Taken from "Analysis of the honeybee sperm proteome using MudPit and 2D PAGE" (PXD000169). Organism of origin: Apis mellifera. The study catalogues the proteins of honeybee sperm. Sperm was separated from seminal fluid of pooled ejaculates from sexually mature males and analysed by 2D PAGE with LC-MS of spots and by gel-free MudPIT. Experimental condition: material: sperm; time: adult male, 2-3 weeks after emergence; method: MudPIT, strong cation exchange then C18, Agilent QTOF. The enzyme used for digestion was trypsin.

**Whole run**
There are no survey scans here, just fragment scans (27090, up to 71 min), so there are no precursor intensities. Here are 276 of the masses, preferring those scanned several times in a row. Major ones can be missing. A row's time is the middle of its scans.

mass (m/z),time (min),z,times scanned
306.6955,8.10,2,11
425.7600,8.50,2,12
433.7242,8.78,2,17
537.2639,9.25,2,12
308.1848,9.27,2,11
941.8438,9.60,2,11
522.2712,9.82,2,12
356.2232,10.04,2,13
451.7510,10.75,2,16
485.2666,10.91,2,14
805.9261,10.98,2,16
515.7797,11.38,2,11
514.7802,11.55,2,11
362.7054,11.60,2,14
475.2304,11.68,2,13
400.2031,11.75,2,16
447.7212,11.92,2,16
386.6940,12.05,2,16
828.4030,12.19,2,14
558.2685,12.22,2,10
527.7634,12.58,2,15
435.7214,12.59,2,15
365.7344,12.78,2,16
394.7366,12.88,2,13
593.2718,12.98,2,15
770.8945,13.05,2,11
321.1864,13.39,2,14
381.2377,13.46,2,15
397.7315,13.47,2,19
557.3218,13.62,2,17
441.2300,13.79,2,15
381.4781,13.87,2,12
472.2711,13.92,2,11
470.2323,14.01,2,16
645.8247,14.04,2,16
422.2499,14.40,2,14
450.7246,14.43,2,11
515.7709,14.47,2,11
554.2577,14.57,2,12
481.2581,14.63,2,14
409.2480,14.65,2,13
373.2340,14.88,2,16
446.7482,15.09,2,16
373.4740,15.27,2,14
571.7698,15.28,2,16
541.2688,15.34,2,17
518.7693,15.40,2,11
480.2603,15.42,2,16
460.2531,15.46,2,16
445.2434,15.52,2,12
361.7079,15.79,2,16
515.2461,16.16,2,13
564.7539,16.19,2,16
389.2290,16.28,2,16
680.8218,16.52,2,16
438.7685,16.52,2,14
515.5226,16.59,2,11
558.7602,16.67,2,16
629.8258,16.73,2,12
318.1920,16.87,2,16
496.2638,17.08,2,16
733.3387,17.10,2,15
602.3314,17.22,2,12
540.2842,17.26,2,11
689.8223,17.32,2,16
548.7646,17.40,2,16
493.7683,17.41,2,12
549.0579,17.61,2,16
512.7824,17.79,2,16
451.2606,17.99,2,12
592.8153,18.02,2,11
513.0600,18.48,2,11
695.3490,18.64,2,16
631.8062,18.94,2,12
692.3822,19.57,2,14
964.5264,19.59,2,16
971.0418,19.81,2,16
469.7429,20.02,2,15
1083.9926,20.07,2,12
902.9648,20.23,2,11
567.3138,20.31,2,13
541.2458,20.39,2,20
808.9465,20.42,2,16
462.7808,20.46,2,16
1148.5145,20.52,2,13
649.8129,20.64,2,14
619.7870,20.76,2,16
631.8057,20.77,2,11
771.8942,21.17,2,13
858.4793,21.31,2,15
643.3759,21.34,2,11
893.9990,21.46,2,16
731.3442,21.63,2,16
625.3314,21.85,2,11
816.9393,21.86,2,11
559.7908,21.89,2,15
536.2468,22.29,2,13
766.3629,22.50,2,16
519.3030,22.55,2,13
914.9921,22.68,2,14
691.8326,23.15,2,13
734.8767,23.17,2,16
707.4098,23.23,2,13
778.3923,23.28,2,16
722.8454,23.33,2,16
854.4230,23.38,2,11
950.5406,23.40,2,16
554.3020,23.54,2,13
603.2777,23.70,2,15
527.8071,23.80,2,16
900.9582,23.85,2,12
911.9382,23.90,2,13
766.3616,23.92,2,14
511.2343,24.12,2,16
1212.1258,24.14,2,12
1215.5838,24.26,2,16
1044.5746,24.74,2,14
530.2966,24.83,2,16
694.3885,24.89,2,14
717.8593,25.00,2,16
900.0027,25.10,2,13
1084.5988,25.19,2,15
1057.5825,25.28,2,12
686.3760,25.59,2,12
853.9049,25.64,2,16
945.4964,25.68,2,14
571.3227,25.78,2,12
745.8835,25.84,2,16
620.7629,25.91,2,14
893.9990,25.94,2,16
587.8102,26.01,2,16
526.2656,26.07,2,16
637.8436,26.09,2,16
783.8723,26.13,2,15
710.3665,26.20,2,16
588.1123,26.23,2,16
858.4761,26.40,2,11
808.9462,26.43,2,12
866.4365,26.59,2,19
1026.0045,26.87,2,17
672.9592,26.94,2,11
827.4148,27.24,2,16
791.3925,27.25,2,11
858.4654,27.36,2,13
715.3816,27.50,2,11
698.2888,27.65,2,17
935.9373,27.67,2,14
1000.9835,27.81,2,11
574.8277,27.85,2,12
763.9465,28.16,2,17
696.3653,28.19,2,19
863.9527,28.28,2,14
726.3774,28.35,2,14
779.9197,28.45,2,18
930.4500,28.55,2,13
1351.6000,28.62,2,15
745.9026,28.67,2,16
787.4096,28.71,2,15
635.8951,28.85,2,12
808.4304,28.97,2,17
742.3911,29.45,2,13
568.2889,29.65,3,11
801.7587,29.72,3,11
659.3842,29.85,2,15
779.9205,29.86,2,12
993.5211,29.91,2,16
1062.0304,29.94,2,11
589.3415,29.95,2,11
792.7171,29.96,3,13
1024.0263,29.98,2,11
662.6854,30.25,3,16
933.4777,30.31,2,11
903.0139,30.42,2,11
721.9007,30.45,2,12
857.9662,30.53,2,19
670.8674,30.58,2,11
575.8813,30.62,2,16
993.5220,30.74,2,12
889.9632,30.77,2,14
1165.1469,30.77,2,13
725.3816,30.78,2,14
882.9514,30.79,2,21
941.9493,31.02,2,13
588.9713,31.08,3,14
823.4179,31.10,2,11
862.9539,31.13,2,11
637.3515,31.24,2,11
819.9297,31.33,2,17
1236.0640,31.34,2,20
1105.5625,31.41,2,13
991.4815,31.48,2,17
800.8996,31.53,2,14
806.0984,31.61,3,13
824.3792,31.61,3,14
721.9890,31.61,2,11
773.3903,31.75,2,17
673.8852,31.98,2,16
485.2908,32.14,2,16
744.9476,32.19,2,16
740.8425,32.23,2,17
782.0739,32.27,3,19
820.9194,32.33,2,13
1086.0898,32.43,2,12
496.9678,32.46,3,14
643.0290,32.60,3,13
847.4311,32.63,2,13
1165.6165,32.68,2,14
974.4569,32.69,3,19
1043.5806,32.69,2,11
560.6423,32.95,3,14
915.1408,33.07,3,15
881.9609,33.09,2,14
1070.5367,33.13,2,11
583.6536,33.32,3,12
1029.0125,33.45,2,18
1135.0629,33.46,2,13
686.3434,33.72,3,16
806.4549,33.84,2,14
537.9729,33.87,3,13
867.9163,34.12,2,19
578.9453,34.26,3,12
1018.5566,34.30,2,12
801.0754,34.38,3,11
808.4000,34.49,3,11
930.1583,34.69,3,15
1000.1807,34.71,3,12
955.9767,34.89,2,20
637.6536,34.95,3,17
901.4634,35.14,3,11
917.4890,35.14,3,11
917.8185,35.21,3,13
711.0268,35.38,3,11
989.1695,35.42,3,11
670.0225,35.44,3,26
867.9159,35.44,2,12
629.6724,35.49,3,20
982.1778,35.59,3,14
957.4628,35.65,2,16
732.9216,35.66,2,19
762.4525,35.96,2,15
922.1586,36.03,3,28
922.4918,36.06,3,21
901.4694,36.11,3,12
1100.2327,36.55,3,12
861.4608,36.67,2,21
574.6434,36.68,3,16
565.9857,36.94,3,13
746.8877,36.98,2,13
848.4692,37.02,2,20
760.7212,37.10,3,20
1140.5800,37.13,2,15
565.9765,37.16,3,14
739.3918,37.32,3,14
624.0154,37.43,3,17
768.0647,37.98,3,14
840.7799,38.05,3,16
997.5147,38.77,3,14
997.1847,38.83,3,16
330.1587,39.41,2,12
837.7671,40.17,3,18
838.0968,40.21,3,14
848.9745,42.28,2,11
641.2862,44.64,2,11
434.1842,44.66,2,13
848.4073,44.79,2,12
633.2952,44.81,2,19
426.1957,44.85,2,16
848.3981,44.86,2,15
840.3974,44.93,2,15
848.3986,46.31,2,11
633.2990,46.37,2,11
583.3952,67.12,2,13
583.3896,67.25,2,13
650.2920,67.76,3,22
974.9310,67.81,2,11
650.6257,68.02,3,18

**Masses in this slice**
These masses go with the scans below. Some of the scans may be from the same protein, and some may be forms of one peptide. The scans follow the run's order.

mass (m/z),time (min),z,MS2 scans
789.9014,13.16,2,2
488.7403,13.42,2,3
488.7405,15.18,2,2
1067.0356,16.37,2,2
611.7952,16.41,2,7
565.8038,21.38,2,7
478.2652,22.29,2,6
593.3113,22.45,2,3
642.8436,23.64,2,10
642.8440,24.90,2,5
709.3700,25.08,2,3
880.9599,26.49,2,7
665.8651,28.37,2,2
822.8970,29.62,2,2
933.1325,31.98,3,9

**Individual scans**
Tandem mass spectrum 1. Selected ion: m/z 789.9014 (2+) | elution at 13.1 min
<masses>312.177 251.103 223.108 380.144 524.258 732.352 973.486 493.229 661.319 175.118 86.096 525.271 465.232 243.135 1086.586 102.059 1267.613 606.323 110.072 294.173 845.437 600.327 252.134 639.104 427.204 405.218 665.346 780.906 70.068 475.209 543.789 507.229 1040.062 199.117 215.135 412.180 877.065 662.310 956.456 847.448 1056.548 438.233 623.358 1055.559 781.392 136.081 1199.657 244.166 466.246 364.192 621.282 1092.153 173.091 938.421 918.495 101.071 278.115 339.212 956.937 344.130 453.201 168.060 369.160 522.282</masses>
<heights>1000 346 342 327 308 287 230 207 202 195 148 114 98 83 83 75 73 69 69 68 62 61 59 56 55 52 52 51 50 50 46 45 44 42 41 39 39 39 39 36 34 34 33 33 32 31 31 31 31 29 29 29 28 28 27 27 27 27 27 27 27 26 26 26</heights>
First choice: SYELIQIAHPDHR [very high]
Source protein: Uncharacterized protein LOC409180 isoform X1 (LOC409180, A0A7M7IMH5)
Identified fragments: 312.177 (y_2) | 251.103 (b_2) | 223.108 (a_2) | 380.144 (b_3) | 524.258 (y_4) | 732.352 (y_6) | 973.486 (y_8) | 493.229 (b_4) | 661.319 (y_5) | 175.118 (y_1) | 86.096 (L/I immonium) | 465.232 (a_4) | 243.135 (internal EL) | 1086.586 (y_9) | 1267.613 (b_11) | 606.323 (b_5) | 110.072 (H immonium) | 845.437 (y_7) | 600.327 (y_10++) | 427.204 (y_3) | 780.906 (prec-H2O++) | 70.068 (P immonium) | 475.209 (b_4-H2O) | 543.789 (y_9++) | 507.229 (y_4-NH3) | 215.135 (internal EL-CO) | 956.456 (y_8-NH3) | 847.448 (b_7) | 1056.548 (b_9 isotope) | 1055.559 (b_9) | 781.392 (prec-NH3++) | 1199.657 (y_10) | 918.495 (b_8) | 101.071 (Q immonium)

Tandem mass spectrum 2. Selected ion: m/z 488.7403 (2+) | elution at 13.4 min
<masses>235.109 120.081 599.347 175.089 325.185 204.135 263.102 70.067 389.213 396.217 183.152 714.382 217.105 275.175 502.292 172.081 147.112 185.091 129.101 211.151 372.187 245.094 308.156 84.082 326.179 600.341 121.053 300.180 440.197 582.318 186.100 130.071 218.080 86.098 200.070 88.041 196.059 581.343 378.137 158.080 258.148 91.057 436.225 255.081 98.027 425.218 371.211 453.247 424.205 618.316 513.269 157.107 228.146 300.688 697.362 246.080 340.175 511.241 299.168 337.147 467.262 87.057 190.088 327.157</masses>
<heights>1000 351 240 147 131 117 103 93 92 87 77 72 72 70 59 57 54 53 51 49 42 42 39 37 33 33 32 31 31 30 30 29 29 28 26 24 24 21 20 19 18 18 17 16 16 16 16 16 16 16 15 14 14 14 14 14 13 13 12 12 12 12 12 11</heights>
First choice: DFDPLNAGK [high]
Source protein: Uncharacterized protein LOC551661 (LOC551661, A0A7M7R7T4)
Identified fragments: 235.109 (a_2) | 120.081 (F immonium) | 599.347 (y_6) | 325.185 (internal PLN) | 204.135 (y_2) | 263.102 (b_2) | 70.067 (P immonium) | 389.213 (y_4) | 396.217 (internal PLNA) | 714.382 (y_7) | 275.175 (y_3) | 502.292 (y_5) | 147.112 (y_1) | 129.101 (y_1-H2O) | 372.187 (y_4-NH3) | 245.094 (b_2-H2O) | 84.082 (K-NH3 immonium) | 600.341 (y_6 isotope) | 300.180 (y_6++) | 582.318 (y_6-NH3) | 86.098 (L/I immonium) | 88.041 (a_1) | 378.137 (b_3) | 258.148 (y_3-NH3) | 453.247 (internal PLNAG) | 697.362 (y_7-NH3) | 299.168 (internal LNA) | 87.057 (N immonium)

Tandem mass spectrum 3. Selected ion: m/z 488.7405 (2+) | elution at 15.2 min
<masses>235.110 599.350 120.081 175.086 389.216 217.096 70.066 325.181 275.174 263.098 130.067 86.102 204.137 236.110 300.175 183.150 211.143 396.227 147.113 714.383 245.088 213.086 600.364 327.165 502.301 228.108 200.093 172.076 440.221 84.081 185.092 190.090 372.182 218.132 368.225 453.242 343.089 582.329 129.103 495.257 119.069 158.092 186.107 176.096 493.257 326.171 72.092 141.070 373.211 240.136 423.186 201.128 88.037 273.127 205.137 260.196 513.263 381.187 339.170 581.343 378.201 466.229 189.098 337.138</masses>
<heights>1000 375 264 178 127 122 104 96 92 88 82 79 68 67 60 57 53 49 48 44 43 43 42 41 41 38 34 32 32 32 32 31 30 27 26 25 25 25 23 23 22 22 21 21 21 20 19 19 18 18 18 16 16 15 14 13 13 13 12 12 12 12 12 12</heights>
Same precursor as scan 2, but 2 min later. The peaks in common include scan 2's y_1, y_2, y_3, y_4, y_5, y_6, y_6++ and y_7.
First choice: DFDPLNAGK [high]
Source protein: Uncharacterized protein LOC551661 (LOC551661, A0A7M7R7T4)
Identified fragments: 235.110 (a_2) | 599.350 (y_6) | 120.081 (F immonium) | 389.216 (y_4) | 70.066 (P immonium) | 275.174 (y_3) | 263.098 (b_2) | 204.137 (y_2) | 236.110 (a_2 isotope) | 300.175 (y_6++) | 183.150 (internal PL-CO) | 211.143 (internal PL) | 396.227 (internal PLNA) | 147.113 (y_1) | 714.383 (y_7) | 245.088 (b_2-H2O) | 213.086 (internal DP) | 600.364 (y_6 isotope) | 502.301 (y_5) | 440.221 (internal DPLN) | 84.081 (K-NH3 immonium) | 185.092 (internal DP-CO) | 372.182 (y_4-NH3) | 453.242 (internal PLNAG) | 582.329 (y_6-NH3) | 129.103 (y_1-H2O) | 326.171 (internal DPL) | 88.037 (a_1) | 205.137 (y_2 isotope)

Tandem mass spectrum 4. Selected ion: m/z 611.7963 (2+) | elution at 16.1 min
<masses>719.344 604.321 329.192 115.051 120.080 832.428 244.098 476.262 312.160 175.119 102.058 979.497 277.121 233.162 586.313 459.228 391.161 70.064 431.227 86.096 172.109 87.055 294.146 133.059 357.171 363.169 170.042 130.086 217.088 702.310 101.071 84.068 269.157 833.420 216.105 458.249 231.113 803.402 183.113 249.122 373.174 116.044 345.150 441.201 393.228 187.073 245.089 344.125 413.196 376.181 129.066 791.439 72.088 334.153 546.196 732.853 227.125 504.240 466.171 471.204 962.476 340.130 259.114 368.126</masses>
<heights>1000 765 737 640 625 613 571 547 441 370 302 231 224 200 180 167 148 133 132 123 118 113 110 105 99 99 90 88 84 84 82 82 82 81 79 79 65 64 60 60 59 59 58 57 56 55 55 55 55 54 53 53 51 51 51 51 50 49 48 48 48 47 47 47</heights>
First choice: GGEFLDQFPGR [very high]
Source protein: Uncharacterized protein LOC551661 (LOC551661, A0A7M7R7T4)
Identified fragments: 719.344 (y_6) | 604.321 (y_5) | 329.192 (y_3) | 115.051 (b_2) | 120.080 (F immonium) | 832.428 (y_7) | 244.098 (b_3) | 476.262 (y_4) | 312.160 (y_3-NH3) | 175.119 (y_1) | 102.058 (E immonium) | 979.497 (y_8) | 277.121 (internal EF) | 459.228 (y_4-NH3) | 391.161 (b_4) | 70.064 (P immonium) | 86.096 (L/I immonium) | 87.055 (a_2) | 294.146 (y_5-NH3++) | 357.171 (internal LDQ) | 363.169 (a_4) | 702.310 (y_6-NH3) | 101.071 (Q immonium) | 833.420 (y_7 isotope) | 458.249 (y_4-H2O) | 249.122 (internal EF-CO) | 187.073 (internal GE) | 376.181 (internal FLD) | 504.240 (b_5) | 962.476 (y_8-NH3)

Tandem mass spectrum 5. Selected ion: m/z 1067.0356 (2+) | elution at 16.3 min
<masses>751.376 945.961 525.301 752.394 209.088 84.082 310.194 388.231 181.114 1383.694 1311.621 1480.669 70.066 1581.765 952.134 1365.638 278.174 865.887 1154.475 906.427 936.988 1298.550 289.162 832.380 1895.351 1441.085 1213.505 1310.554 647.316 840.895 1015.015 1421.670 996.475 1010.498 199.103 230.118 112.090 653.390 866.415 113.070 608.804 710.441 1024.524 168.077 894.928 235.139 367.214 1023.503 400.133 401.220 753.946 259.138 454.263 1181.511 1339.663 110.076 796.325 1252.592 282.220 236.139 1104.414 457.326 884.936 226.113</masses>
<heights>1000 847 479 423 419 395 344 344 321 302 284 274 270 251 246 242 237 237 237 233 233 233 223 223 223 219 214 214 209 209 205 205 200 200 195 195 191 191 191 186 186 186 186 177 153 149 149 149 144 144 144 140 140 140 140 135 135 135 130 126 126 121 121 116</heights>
First choice: NKPLVTGLEWEDPEHVNR [very high]
Source protein: Uncharacterized protein LOC551661 (LOC551661, A0A7M7R7T4)
Identified fragments: 751.376 (y_6) | 945.961 (y_16++) | 525.301 (y_4) | 84.082 (K-NH3 immonium) | 388.231 (y_3) | 1480.669 (y_12) | 70.066 (P immonium) | 1581.765 (y_13) | 1365.638 (b_12-NH3) | 936.988 (y_16-H2O++) | 289.162 (y_2) | 832.380 (y_14-NH3++) | 1310.554 (y_10) | 840.895 (y_14++) | 653.390 (b_6) | 866.415 (y_7) | 710.441 (b_7) | 1181.511 (y_9) | 226.113 (b_2-NH3)

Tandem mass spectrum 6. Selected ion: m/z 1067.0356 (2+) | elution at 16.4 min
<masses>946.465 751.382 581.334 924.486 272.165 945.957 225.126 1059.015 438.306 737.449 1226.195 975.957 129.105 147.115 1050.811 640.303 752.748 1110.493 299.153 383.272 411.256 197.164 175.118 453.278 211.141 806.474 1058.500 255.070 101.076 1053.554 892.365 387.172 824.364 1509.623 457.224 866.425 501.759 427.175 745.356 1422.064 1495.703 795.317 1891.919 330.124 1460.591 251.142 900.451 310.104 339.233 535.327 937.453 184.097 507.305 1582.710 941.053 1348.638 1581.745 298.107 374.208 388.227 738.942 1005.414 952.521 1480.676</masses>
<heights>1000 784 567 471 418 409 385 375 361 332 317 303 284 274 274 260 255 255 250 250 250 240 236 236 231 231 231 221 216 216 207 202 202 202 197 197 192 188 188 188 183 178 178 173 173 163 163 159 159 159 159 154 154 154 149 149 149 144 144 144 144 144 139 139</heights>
The same precursor as scan 5 and at about the same time. Recurring here: scan 5's y_3, y_6, y_7, y_12, y_13 and y_16++.
First choice: NKPLVTGLEWEDPEHVNR [very high]
Source protein: Uncharacterized protein LOC551661 (LOC551661, A0A7M7R7T4)
Identified fragments: 751.382 (y_6) | 945.957 (y_16++) | 1059.015 (prec-NH3++ isotope) | 438.306 (internal KPLV) | 411.256 (internal PLVT) | 175.118 (y_1) | 453.278 (b_4) | 806.474 (b_8-NH3) | 1058.500 (prec-NH3++) | 866.425 (y_7) | 339.233 (internal KPL) | 535.327 (b_5-NH3) | 937.453 (y_16-NH3++) | 1581.745 (y_13) | 388.227 (y_3) | 952.521 (b_9) | 1480.676 (y_12)

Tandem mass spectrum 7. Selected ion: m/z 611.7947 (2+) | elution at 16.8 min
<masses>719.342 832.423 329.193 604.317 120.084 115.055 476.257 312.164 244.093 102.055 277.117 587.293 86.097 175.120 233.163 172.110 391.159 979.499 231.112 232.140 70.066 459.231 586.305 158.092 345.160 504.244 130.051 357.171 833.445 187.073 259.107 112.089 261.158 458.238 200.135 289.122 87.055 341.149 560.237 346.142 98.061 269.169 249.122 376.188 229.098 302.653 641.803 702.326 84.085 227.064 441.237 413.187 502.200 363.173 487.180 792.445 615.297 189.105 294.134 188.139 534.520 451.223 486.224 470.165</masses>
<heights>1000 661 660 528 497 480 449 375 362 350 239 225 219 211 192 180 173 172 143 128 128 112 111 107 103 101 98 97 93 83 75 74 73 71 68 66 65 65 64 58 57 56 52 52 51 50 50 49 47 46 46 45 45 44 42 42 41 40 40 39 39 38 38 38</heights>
The same precursor as scan 4. Shared peaks include that scan's b_5, y_1, y_3, y_4, y_5, y_6, y_7 and y_8.
First choice: GGEFLDQFPGR [very high]
Source protein: Uncharacterized protein LOC551661 (LOC551661, A0A7M7R7T4)
Identified fragments: 719.342 (y_6) | 832.423 (y_7) | 329.193 (y_3) | 604.317 (y_5) | 120.084 (F immonium) | 476.257 (y_4) | 312.164 (y_3-NH3) | 244.093 (b_3) | 102.055 (E immonium) | 277.117 (internal EF) | 587.293 (y_5-NH3) | 86.097 (L/I immonium) | 175.120 (y_1) | 233.163 (internal FL-CO) | 391.159 (b_4) | 979.499 (y_8) | 232.140 (y_2) | 70.066 (P immonium) | 459.231 (y_4-NH3) | 158.092 (y_1-NH3) | 504.244 (b_5) | 357.171 (internal LDQ) | 187.073 (internal GE) | 259.107 (internal EF-H2O) | 112.089 (R-NH3 immonium) | 261.158 (internal FL) | 87.055 (a_2) | 249.122 (internal EF-CO) | 376.188 (internal FLD) | 702.326 (y_6-NH3) | 486.224 (b_5-H2O)

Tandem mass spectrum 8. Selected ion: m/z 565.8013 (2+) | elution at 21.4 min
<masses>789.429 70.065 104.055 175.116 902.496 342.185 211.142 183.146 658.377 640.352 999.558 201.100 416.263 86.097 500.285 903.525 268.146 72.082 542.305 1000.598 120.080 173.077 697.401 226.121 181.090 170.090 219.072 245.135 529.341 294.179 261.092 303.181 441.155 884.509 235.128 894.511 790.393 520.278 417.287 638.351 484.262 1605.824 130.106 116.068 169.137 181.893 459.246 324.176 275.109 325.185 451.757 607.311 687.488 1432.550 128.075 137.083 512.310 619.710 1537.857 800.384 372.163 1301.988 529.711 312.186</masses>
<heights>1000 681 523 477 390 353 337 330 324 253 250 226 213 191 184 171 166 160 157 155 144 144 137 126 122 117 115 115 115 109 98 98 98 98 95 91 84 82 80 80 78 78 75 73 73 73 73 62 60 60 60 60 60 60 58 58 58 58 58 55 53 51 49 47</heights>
First choice: MPLMEIIQR [high]
Source protein: Uncharacterized protein LOC551661 (LOC551661, A0A7M7R7T4)
Identified fragments: 789.429 (y_6) | 70.065 (P immonium) | 104.055 (M immonium) | 175.116 (y_1) | 902.496 (y_7) | 342.185 (b_3) | 211.142 (internal PL) | 183.146 (internal PL-CO) | 658.377 (y_5) | 640.352 (y_5-H2O) | 999.558 (y_8) | 201.100 (a_2) | 416.263 (y_3) | 86.097 (L/I immonium) | 500.285 (y_8++) | 697.401 (internal PLMEII) | 245.135 (internal LM) | 529.341 (y_4) | 261.092 (internal ME) | 303.181 (y_2) | 884.509 (y_7-H2O) | 324.176 (b_3-H2O) | 451.757 (y_7++) | 512.310 (y_4-NH3)

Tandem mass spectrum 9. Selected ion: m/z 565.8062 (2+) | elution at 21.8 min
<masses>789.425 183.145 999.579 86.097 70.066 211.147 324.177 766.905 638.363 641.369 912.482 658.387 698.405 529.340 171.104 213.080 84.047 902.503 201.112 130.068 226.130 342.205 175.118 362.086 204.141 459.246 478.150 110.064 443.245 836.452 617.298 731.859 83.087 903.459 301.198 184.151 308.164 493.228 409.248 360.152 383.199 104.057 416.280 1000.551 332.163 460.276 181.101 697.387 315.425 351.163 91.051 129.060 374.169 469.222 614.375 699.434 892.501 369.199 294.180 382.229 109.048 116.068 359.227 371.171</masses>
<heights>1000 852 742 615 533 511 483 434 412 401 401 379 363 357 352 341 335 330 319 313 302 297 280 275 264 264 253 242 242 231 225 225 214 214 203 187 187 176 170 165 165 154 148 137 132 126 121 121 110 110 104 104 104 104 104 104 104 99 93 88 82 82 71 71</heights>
The same precursor as scan 8 and at about the same time. Recurring here: that scan's y_1, y_4, y_5, y_6, y_7 and y_8.
First choice: MPLMEIIQR [very high]
Source protein: Uncharacterized protein LOC551661 (LOC551661, A0A7M7R7T4)
Identified fragments: 789.425 (y_6) | 999.579 (y_8) | 86.097 (L/I immonium) | 70.066 (P immonium) | 324.177 (b_3-H2O) | 641.369 (y_5-NH3) | 658.387 (y_5) | 529.340 (y_4) | 84.047 (E-H2O immonium) | 902.503 (y_7) | 175.118 (y_1) | 443.245 (y_7-NH3++) | 697.387 (internal PLMEII) | 374.169 (internal LME)

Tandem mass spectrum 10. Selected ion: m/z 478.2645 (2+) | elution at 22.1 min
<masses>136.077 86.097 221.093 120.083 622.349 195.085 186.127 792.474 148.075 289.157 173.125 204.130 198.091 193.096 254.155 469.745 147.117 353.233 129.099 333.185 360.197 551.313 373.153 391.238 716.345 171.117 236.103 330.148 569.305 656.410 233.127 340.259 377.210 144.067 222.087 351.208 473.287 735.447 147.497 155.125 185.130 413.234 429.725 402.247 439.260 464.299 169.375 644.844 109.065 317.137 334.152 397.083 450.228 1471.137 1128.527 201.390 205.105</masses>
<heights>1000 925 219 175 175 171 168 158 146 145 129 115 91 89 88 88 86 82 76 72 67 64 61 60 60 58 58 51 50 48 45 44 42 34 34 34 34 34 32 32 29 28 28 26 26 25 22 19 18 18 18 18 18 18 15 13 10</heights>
First choice: YGIASLFGK [very high]
Source protein: Uncharacterized protein LOC409180 isoform X1 (LOC409180, A0A7M7IMH5)
Identified fragments: 136.077 (Y immonium) | 86.097 (L/I immonium) | 221.093 (b_2) | 120.083 (F immonium) | 622.349 (y_6) | 186.127 (y_2-H2O) | 792.474 (y_8) | 204.130 (y_2) | 193.096 (a_2) | 469.745 (prec-NH3++) | 147.117 (y_1) | 551.313 (y_5) | 171.117 (internal GI) | 351.208 (y_3) | 735.447 (y_7) | 185.130 (internal IA) | 464.299 (y_4)

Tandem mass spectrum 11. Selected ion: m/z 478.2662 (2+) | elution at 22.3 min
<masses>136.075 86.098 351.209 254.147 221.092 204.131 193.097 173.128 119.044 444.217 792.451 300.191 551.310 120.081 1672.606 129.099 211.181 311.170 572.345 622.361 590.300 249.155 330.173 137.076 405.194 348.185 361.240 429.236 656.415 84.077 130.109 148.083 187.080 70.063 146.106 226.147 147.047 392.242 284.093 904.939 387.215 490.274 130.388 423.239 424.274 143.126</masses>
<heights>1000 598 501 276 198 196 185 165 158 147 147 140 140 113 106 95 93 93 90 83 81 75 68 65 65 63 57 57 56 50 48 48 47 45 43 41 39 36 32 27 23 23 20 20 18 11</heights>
Same precursor as scan 10 and at about the same time. Recurring here: scan 10's b_2, y_2, y_3, y_5 and y_6.
First choice: YGIASLFGK [very high]
Source protein: Uncharacterized protein LOC409180 isoform X1 (LOC409180, A0A7M7IMH5)
Identified fragments: 136.075 (Y immonium) | 86.098 (L/I immonium) | 351.209 (y_3) | 221.092 (b_2) | 204.131 (y_2) | 193.097 (a_2) | 792.451 (y_8) | 551.310 (y_5) | 120.081 (F immonium) | 129.099 (y_1-H2O) | 622.361 (y_6) | 330.173 (internal SLF-H2O) | 137.076 (Y immonium isotope) | 348.185 (internal SLF) | 387.215 (b_4-H2O)

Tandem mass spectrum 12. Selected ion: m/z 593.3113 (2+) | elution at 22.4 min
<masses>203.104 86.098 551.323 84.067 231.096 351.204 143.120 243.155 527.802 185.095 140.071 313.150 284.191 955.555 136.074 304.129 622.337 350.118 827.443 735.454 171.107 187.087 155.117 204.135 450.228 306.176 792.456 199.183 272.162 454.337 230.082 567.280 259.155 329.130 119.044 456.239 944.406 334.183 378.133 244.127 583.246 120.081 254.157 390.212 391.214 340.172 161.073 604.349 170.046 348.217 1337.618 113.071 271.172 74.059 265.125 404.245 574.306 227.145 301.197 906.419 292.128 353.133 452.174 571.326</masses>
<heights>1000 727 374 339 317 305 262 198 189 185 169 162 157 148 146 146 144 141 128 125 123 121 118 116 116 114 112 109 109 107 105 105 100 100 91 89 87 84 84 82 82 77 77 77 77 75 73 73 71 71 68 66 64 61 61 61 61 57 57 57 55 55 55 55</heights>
Against scan 11, the neutral mass is about 230.09 Da heavier. Recurring here: that scan's y_2, y_3, y_5 and y_8.
First choice: TEYGIASLFGK [very high]
Source protein: Uncharacterized protein LOC409180 isoform X1 (LOC409180, A0A7M7IMH5)
Identified fragments: 203.104 (a_2) | 86.098 (L/I immonium) | 551.323 (y_5) | 231.096 (b_2) | 351.204 (y_3) | 955.555 (y_9) | 136.074 (Y immonium) | 622.337 (y_6) | 735.454 (y_7) | 204.135 (y_2) | 792.456 (y_8) | 272.162 (internal IAS) | 334.183 (y_3-NH3) | 120.081 (F immonium) | 604.349 (y_6-H2O) | 74.059 (a_1)

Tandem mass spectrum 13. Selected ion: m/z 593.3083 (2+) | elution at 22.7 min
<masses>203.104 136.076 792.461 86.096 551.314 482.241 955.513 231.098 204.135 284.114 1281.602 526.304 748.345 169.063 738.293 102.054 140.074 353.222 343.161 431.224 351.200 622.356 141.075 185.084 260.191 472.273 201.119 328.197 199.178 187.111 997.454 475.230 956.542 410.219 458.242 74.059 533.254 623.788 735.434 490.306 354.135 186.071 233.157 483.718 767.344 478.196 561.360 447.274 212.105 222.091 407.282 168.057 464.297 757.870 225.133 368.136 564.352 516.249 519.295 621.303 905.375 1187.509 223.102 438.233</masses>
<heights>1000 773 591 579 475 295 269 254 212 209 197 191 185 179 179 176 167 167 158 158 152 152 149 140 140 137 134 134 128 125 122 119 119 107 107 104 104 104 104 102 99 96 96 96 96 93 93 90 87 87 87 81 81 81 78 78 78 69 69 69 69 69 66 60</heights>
Same precursor as scan 12 and at about the same time. Shared peaks include that scan's b_2, y_2, y_3, y_5 and y_8.
First choice: TEYGIASLFGK [very high]
Source protein: Uncharacterized protein LOC409180 isoform X1 (LOC409180, A0A7M7IMH5)
Identified fragments: 203.104 (a_2) | 136.076 (Y immonium) | 792.461 (y_8) | 86.096 (L/I immonium) | 551.314 (y_5) | 955.513 (y_9) | 231.098 (b_2) | 204.135 (y_2) | 102.054 (E immonium) | 351.200 (y_3) | 622.356 (y_6) | 187.111 (y_2-NH3) | 74.059 (a_1) | 735.434 (y_7) | 447.274 (y_4-NH3) | 464.297 (y_4)

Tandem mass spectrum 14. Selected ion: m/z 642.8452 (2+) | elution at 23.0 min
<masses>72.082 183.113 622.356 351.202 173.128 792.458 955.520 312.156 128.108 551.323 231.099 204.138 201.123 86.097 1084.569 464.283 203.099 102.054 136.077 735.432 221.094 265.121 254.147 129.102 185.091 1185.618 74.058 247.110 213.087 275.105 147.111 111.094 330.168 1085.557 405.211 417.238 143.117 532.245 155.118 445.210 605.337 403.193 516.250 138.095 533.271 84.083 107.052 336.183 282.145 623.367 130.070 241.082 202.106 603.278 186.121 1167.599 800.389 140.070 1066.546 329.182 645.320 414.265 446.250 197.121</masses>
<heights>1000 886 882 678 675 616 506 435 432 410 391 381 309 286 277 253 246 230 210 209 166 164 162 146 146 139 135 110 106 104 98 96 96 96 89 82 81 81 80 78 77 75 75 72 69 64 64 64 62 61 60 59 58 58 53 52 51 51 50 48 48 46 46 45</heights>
Relative to scan 12, this peptide measures about 99.07 Da heavier. Recurring here: that scan's y_2, y_3, y_5 and y_8. Moved by the same mass: scan 12's b_2 to 330.168 (b_3 here).
First choice: VTEYGIASLFGK [very high]
Source protein: Uncharacterized protein LOC409180 isoform X1 (LOC409180, A0A7M7IMH5)
Identified fragments: 72.082 (V immonium) | 183.113 (b_2-H2O) | 622.356 (y_6) | 351.202 (y_3) | 173.128 (a_2) | 792.458 (y_8) | 955.520 (y_9) | 312.156 (b_3-H2O) | 551.323 (y_5) | 231.099 (internal TE) | 204.138 (y_2) | 201.123 (b_2) | 86.097 (L/I immonium) | 1084.569 (y_10) | 464.283 (y_4) | 203.099 (internal TE-CO) | 102.054 (E immonium) | 136.077 (Y immonium) | 735.432 (y_7) | 221.094 (internal YG) | 129.102 (y_1-H2O) | 1185.618 (y_11) | 74.058 (T immonium) | 213.087 (internal TE-H2O) | 147.111 (y_1) | 330.168 (b_3) | 1085.557 (y_10 isotope) | 405.211 (internal YGIA) | 532.245 (b_5-H2O) | 605.337 (y_6-NH3) | 84.083 (K-NH3 immonium) | 623.367 (y_6 isotope) | 186.121 (y_2-H2O) | 1167.599 (y_11-H2O) | 1066.546 (y_10-H2O) | 329.182 (internal GIAS) | 645.320 (b_6-H2O)

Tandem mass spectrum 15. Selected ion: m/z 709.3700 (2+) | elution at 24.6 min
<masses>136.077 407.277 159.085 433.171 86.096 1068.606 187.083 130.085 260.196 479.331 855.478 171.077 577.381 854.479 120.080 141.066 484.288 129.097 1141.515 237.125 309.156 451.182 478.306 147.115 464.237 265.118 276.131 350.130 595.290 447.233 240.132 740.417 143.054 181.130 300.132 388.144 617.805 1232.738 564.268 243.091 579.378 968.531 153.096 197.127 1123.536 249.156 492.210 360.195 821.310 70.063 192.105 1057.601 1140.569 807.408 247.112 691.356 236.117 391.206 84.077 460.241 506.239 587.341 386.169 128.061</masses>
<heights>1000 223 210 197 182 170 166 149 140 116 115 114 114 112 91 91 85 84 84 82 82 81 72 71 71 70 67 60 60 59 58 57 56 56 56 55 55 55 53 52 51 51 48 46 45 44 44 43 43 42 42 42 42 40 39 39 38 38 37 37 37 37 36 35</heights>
First choice: DAYTINYVAFLK [very high]
Source protein: Uncharacterized protein LOC551661 (LOC551661, A0A7M7R7T4)
Identified fragments: 136.077 (Y immonium) | 407.277 (y_3) | 433.171 (b_4-H2O) | 86.096 (L/I immonium) | 1068.606 (y_9) | 130.085 (y_1-NH3) | 260.196 (y_2) | 855.478 (y_7 isotope) | 577.381 (y_5) | 854.479 (y_7) | 120.080 (F immonium) | 484.288 (y_8++) | 1141.515 (b_10-NH3) | 237.125 (internal YT-CO) | 451.182 (b_4) | 478.306 (y_4) | 147.115 (y_1) | 265.118 (internal YT) | 350.130 (b_3) | 740.417 (y_6) | 564.268 (b_5) | 1140.569 (b_10-H2O) | 247.112 (internal YT-H2O)

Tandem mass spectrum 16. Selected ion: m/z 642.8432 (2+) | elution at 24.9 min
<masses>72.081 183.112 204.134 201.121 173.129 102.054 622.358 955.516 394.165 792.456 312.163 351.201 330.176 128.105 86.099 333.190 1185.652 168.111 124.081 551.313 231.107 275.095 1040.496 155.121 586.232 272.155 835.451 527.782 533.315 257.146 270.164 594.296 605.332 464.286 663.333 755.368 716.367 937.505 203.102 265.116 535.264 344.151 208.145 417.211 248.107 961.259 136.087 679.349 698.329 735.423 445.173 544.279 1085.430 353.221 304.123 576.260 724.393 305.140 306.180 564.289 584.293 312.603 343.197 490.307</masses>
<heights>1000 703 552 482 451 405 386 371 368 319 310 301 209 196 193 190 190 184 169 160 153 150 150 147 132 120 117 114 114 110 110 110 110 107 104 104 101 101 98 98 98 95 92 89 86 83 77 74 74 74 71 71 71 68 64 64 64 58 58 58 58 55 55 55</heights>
Same precursor as scan 14, but 2 min later. The peaks in common include that scan's y_2, y_3, y_4, y_5, y_6, y_7, y_8 and y_9.
First choice: VTEYGIASLFGK [very high]
Source protein: Uncharacterized protein LOC409180 isoform X1 (LOC409180, A0A7M7IMH5)
Identified fragments: 72.081 (V immonium) | 183.112 (b_2-H2O) | 204.134 (y_2) | 201.121 (b_2) | 173.129 (a_2) | 102.054 (E immonium) | 622.358 (y_6) | 955.516 (y_9) | 394.165 (internal TEY) | 792.456 (y_8) | 312.163 (b_3-H2O) | 351.201 (y_3) | 330.176 (b_3) | 86.099 (L/I immonium) | 333.190 (y_3-H2O) | 551.313 (y_5) | 272.155 (internal IAS) | 533.315 (y_5-H2O) | 605.332 (y_6-NH3) | 464.286 (y_4) | 663.333 (b_6) | 716.367 (b_7-H2O) | 937.505 (y_9-H2O) | 735.423 (y_7) | 584.293 (y_11-H2O++)

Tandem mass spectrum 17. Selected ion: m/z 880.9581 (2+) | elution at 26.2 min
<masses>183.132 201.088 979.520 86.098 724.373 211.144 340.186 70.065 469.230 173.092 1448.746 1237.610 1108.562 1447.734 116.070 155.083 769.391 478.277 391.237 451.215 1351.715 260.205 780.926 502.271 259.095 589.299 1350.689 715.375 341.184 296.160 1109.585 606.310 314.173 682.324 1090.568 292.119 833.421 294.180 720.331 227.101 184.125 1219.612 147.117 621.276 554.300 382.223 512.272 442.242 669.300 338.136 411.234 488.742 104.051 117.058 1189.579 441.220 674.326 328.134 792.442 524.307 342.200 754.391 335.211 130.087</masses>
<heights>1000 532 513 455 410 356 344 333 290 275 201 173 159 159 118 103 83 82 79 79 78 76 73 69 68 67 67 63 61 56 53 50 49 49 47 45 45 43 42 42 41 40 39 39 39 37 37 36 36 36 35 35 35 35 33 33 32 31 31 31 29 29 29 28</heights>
First choice: EALPIEEPLYQSMLK [very high]
Source protein: Uncharacterized protein LOC551661 (LOC551661, A0A7M7R7T4)
Identified fragments: 201.088 (b_2) | 979.520 (y_8) | 86.098 (L/I immonium) | 724.373 (y_12++) | 211.144 (internal LP) | 340.186 (internal PIE) | 70.065 (P immonium) | 469.230 (internal PIEE) | 173.092 (a_2) | 1448.746 (y_12 isotope) | 1237.610 (y_10) | 1108.562 (y_9) | 1447.734 (y_12) | 769.391 (y_6) | 478.277 (y_4) | 391.237 (y_3) | 1351.715 (y_11 isotope) | 260.205 (y_2) | 780.926 (y_13++) | 502.271 (internal PLYQ) | 259.095 (internal EE) | 589.299 (y_5-NH3) | 1350.689 (y_11) | 715.375 (y_12-H2O++) | 341.184 (internal PIE isotope) | 296.160 (b_3-H2O) | 606.310 (y_5) | 314.173 (b_3) | 1090.568 (y_9-H2O) | 720.331 (internal PLYQSM) | 227.101 (internal EP) | 1219.612 (y_10-H2O) | 147.117 (y_1) | 411.234 (b_4) | 104.051 (M immonium) | 524.307 (b_5) | 130.087 (y_1-NH3)

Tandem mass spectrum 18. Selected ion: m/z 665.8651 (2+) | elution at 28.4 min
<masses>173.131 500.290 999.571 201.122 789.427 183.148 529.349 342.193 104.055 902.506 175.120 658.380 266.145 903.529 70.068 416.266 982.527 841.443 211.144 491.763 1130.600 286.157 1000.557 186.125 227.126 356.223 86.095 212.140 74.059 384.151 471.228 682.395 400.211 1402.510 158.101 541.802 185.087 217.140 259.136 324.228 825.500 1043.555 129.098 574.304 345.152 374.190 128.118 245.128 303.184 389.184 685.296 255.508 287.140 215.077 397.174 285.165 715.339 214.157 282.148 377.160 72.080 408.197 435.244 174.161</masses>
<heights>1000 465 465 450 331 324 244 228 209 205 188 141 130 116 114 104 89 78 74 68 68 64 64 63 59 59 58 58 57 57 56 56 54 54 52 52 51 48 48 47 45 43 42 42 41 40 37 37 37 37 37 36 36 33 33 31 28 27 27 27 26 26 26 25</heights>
Relative to scan 9, the neutral mass is about 200.12 Da heavier. Recurring here: scan 9's y_1, y_4, y_5, y_6, y_7 and y_8.
First choice: TVMPLMEIIQR [very high]
Source protein: Uncharacterized protein LOC551661 (LOC551661, A0A7M7R7T4)
Identified fragments: 173.131 (a_2) | 500.290 (y_8++) | 999.571 (y_8) | 201.122 (b_2) | 789.427 (y_6) | 183.148 (internal PL-CO) | 529.349 (y_4) | 104.055 (M immonium) | 902.506 (y_7) | 175.120 (y_1) | 658.380 (y_5) | 70.068 (P immonium) | 416.266 (y_3) | 982.527 (y_8-NH3) | 211.144 (internal PL) | 491.763 (y_8-NH3++) | 1130.600 (y_9) | 286.157 (y_2-NH3) | 356.223 (internal EII) | 86.095 (L/I immonium) | 74.059 (a_1) | 471.228 (internal PLME) | 303.184 (y_2) | 285.165 (y_2-H2O) | 72.080 (V immonium)

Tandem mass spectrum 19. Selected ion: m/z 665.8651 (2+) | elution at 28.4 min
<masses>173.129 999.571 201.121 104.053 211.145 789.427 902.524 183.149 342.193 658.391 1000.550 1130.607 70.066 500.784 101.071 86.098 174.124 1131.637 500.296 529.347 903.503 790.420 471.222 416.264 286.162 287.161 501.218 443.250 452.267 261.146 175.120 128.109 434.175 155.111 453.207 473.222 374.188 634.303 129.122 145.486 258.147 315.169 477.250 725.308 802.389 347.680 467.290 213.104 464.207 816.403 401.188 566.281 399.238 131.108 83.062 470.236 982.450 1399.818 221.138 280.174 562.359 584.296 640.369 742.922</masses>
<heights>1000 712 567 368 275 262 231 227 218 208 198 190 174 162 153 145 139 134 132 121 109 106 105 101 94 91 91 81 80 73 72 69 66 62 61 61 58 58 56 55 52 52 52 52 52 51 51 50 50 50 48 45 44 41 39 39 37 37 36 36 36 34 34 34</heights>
The same precursor as scan 18 and at about the same time. The peaks in common include scan 18's y_3, y_4, y_5, y_6, y_7, y_8, y_8++ and y_9.
First choice: TVMPLMEIIQR [very high]
Source protein: Uncharacterized protein LOC551661 (LOC551661, A0A7M7R7T4)
Identified fragments: 173.129 (a_2) | 999.571 (y_8) | 201.121 (b_2) | 104.053 (M immonium) | 211.145 (internal PL) | 789.427 (y_6) | 902.524 (y_7) | 183.149 (internal PL-CO) | 658.391 (y_5) | 1130.607 (y_9) | 70.066 (P immonium) | 101.071 (Q immonium) | 86.098 (L/I immonium) | 500.296 (y_8++) | 529.347 (y_4) | 790.420 (y_6 isotope) | 471.222 (internal PLME) | 416.264 (y_3) | 443.250 (y_7-NH3++) | 175.120 (y_1) | 473.222 (internal MPLM) | 802.389 (b_7) | 399.238 (y_3-NH3) | 640.369 (y_5-H2O)

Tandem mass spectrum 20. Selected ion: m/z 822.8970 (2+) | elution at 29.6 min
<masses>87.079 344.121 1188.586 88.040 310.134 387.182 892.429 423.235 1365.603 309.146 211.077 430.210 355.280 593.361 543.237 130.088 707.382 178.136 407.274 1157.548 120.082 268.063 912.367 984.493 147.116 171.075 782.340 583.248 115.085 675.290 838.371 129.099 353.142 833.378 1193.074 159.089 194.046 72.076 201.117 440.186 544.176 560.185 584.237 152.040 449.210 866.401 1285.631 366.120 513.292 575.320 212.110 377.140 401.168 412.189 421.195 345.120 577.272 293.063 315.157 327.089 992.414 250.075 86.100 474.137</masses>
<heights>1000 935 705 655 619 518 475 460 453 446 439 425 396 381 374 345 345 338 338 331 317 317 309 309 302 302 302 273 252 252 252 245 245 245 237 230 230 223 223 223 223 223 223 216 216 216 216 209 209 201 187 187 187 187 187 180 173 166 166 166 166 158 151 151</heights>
First choice: NNDLGFNYNWFLK [very high]
Source protein: Uncharacterized protein LOC551661 (LOC551661, A0A7M7R7T4)
Identified fragments: 344.121 (b_3) | 1188.586 (y_9) | 88.040 (D immonium) | 211.077 (b_2-H2O) | 593.361 (y_4) | 130.088 (y_1-NH3) | 707.382 (y_5) | 407.274 (y_3) | 120.082 (F immonium) | 984.493 (y_7) | 147.116 (y_1) | 440.186 (b_4-NH3) | 345.120 (b_3 isotope) | 327.089 (b_3-NH3)

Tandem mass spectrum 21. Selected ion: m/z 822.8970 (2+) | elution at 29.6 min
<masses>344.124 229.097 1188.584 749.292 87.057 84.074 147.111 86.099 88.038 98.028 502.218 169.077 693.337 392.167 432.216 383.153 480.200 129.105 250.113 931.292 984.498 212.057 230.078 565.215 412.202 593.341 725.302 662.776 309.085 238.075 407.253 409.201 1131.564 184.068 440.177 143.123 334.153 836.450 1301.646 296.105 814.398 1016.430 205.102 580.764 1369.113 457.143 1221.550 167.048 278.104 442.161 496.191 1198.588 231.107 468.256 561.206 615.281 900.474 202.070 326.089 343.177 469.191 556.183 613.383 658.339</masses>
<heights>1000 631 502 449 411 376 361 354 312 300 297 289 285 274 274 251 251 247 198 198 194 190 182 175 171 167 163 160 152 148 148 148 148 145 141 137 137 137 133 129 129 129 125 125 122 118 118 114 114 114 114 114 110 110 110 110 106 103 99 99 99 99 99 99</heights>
Same precursor as scan 20 and at about the same time. Shared peaks include scan 20's b_3, y_1, y_7 and y_9.
First choice: NNDLGFNYNWFLK [very high]
Source protein: Uncharacterized protein LOC551661 (LOC551661, A0A7M7R7T4)
Identified fragments: 344.124 (b_3) | 229.097 (b_2) | 1188.584 (y_9) | 87.057 (a_1) | 147.111 (y_1) | 86.099 (L/I immonium) | 88.038 (D immonium) | 129.105 (y_1-H2O) | 984.498 (y_7) | 593.341 (y_4) | 407.253 (y_3) | 1131.564 (y_8) | 440.177 (b_4-NH3) | 1301.646 (y_10) | 814.398 (prec-NH3++)

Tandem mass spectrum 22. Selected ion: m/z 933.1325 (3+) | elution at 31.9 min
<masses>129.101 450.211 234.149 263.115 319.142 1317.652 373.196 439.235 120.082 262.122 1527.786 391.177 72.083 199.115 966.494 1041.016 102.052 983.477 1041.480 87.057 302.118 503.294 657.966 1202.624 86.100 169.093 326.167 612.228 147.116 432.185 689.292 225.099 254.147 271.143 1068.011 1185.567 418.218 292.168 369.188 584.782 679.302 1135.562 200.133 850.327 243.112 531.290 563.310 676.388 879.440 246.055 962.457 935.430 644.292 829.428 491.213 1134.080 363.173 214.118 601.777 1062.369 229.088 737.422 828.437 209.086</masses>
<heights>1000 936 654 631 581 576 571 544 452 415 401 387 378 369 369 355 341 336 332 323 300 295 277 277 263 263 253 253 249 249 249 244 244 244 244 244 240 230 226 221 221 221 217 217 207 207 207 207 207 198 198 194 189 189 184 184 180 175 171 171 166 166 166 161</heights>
First choice: VGFNLWDFYKPLDPNNNSLISESK [very high]
Source protein: Uncharacterized protein LOC551661 (LOC551661, A0A7M7R7T4)
Identified fragments: 129.101 (a_2) | 450.211 (y_4) | 234.149 (y_2) | 319.142 (internal GFN) | 1317.652 (y_12) | 373.196 (y_7-H2O++) | 439.235 (y_8++) | 120.082 (F immonium) | 262.122 (internal FN) | 1527.786 (y_14) | 72.083 (V immonium) | 1041.016 (y_18++) | 983.477 (y_17++) | 87.057 (N immonium) | 302.118 (internal WD) | 503.294 (a_5) | 1202.624 (y_11) | 86.100 (L/I immonium) | 147.116 (y_1) | 1185.567 (y_11-NH3) | 418.218 (b_4) | 292.168 (internal YK) | 531.290 (b_5) | 563.310 (y_5) | 676.388 (y_6) | 962.457 (b_8-NH3) | 1134.080 (y_19++) | 363.173 (y_3) | 828.437 (y_15++)

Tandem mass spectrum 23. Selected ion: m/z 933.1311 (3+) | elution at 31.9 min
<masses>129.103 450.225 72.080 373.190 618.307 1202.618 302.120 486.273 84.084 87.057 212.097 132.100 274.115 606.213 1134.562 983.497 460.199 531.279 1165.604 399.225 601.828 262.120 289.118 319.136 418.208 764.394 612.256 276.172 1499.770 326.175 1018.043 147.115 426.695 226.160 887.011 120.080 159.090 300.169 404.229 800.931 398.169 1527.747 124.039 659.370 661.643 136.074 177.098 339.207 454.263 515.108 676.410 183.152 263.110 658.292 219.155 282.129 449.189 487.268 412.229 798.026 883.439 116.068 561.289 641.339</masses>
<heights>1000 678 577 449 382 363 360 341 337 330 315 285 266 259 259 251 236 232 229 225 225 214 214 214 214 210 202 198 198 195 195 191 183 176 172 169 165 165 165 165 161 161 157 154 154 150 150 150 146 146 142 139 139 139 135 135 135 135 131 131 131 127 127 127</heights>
The same precursor as scan 22 and at about the same time. Recurring here: scan 22's b_4, b_5, y_1, y_11 and y_17++.
First choice: VGFNLWDFYKPLDPNNNSLISESK [high]
Source protein: Uncharacterized protein LOC551661 (LOC551661, A0A7M7R7T4)
Identified fragments: 129.103 (a_2) | 450.225 (y_4) | 72.080 (V immonium) | 1202.618 (y_11) | 84.084 (K-NH3 immonium) | 87.057 (N immonium) | 983.497 (y_17++) | 531.279 (b_5) | 1165.604 (b_20-H2O++) | 601.828 (y_11++) | 418.208 (b_4) | 764.394 (y_14++) | 612.256 (internal WDFY) | 276.172 (a_3) | 326.175 (internal PLD) | 147.115 (y_1) | 120.080 (F immonium) | 159.090 (W immonium) | 1527.747 (y_14) | 659.370 (y_6-NH3) | 136.074 (Y immonium) | 676.410 (y_6) | 449.189 (internal WDF) | 487.268 (y_9-H2O++) | 561.289 (internal FNLW)

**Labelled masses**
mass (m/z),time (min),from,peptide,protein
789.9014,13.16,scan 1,SYELIQIAHPDHR,Uncharacterized protein LOC409180 isoform X1 (A0A7M7IMH5)
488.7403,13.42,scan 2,DFDPLNAGK,Uncharacterized protein LOC551661 (A0A7M7R7T4)
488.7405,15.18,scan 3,DFDPLNAGK,Uncharacterized protein LOC551661 (A0A7M7R7T4)
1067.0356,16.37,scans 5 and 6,NKPLVTGLEWEDPEHVNR,Uncharacterized protein LOC551661 (A0A7M7R7T4)
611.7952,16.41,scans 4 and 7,GGEFLDQFPGR,Uncharacterized protein LOC551661 (A0A7M7R7T4)
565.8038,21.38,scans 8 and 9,MPLMEIIQR,Uncharacterized protein LOC551661 (A0A7M7R7T4)
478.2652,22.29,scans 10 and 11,YGIASLFGK,Uncharacterized protein LOC409180 isoform X1 (A0A7M7IMH5)
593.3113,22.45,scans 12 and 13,TEYGIASLFGK,Uncharacterized protein LOC409180 isoform X1 (A0A7M7IMH5)
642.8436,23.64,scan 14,VTEYGIASLFGK,Uncharacterized protein LOC409180 isoform X1 (A0A7M7IMH5)
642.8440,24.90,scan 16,VTEYGIASLFGK,Uncharacterized protein LOC409180 isoform X1 (A0A7M7IMH5)
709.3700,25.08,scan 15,DAYTINYVAFLK,Uncharacterized protein LOC551661 (A0A7M7R7T4)
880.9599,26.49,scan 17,EALPIEEPLYQSMLK,Uncharacterized protein LOC551661 (A0A7M7R7T4)
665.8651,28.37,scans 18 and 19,TVMPLMEIIQR,Uncharacterized protein LOC551661 (A0A7M7R7T4)
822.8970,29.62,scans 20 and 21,NNDLGFNYNWFLK,Uncharacterized protein LOC551661 (A0A7M7R7T4)
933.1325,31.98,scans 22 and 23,VGFNLWDFYKPLDPNNNSLISESK,Uncharacterized protein LOC551661 (A0A7M7R7T4)

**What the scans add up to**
- Scans 1, 10, 11, 12, 13, 14 and 16: 4 peptides of Uncharacterized protein LOC409180 isoform X1 (LOC409180, A0A7M7IMH5). These scans cover residues 435-446 and 452-464 of its 481 residues.
- Scans 2, 3, 4, 5, 6, 7, 8, 9, 15, 17, 18, 19, 20, 21, 22 and 23: 9 peptides of Uncharacterized protein LOC551661 (LOC551661, A0A7M7R7T4). These scans cover residues 26-49, 102-119, 194-205, 223-233, 271-281, 299-307, 468-480 and 483-497 of its 727 residues.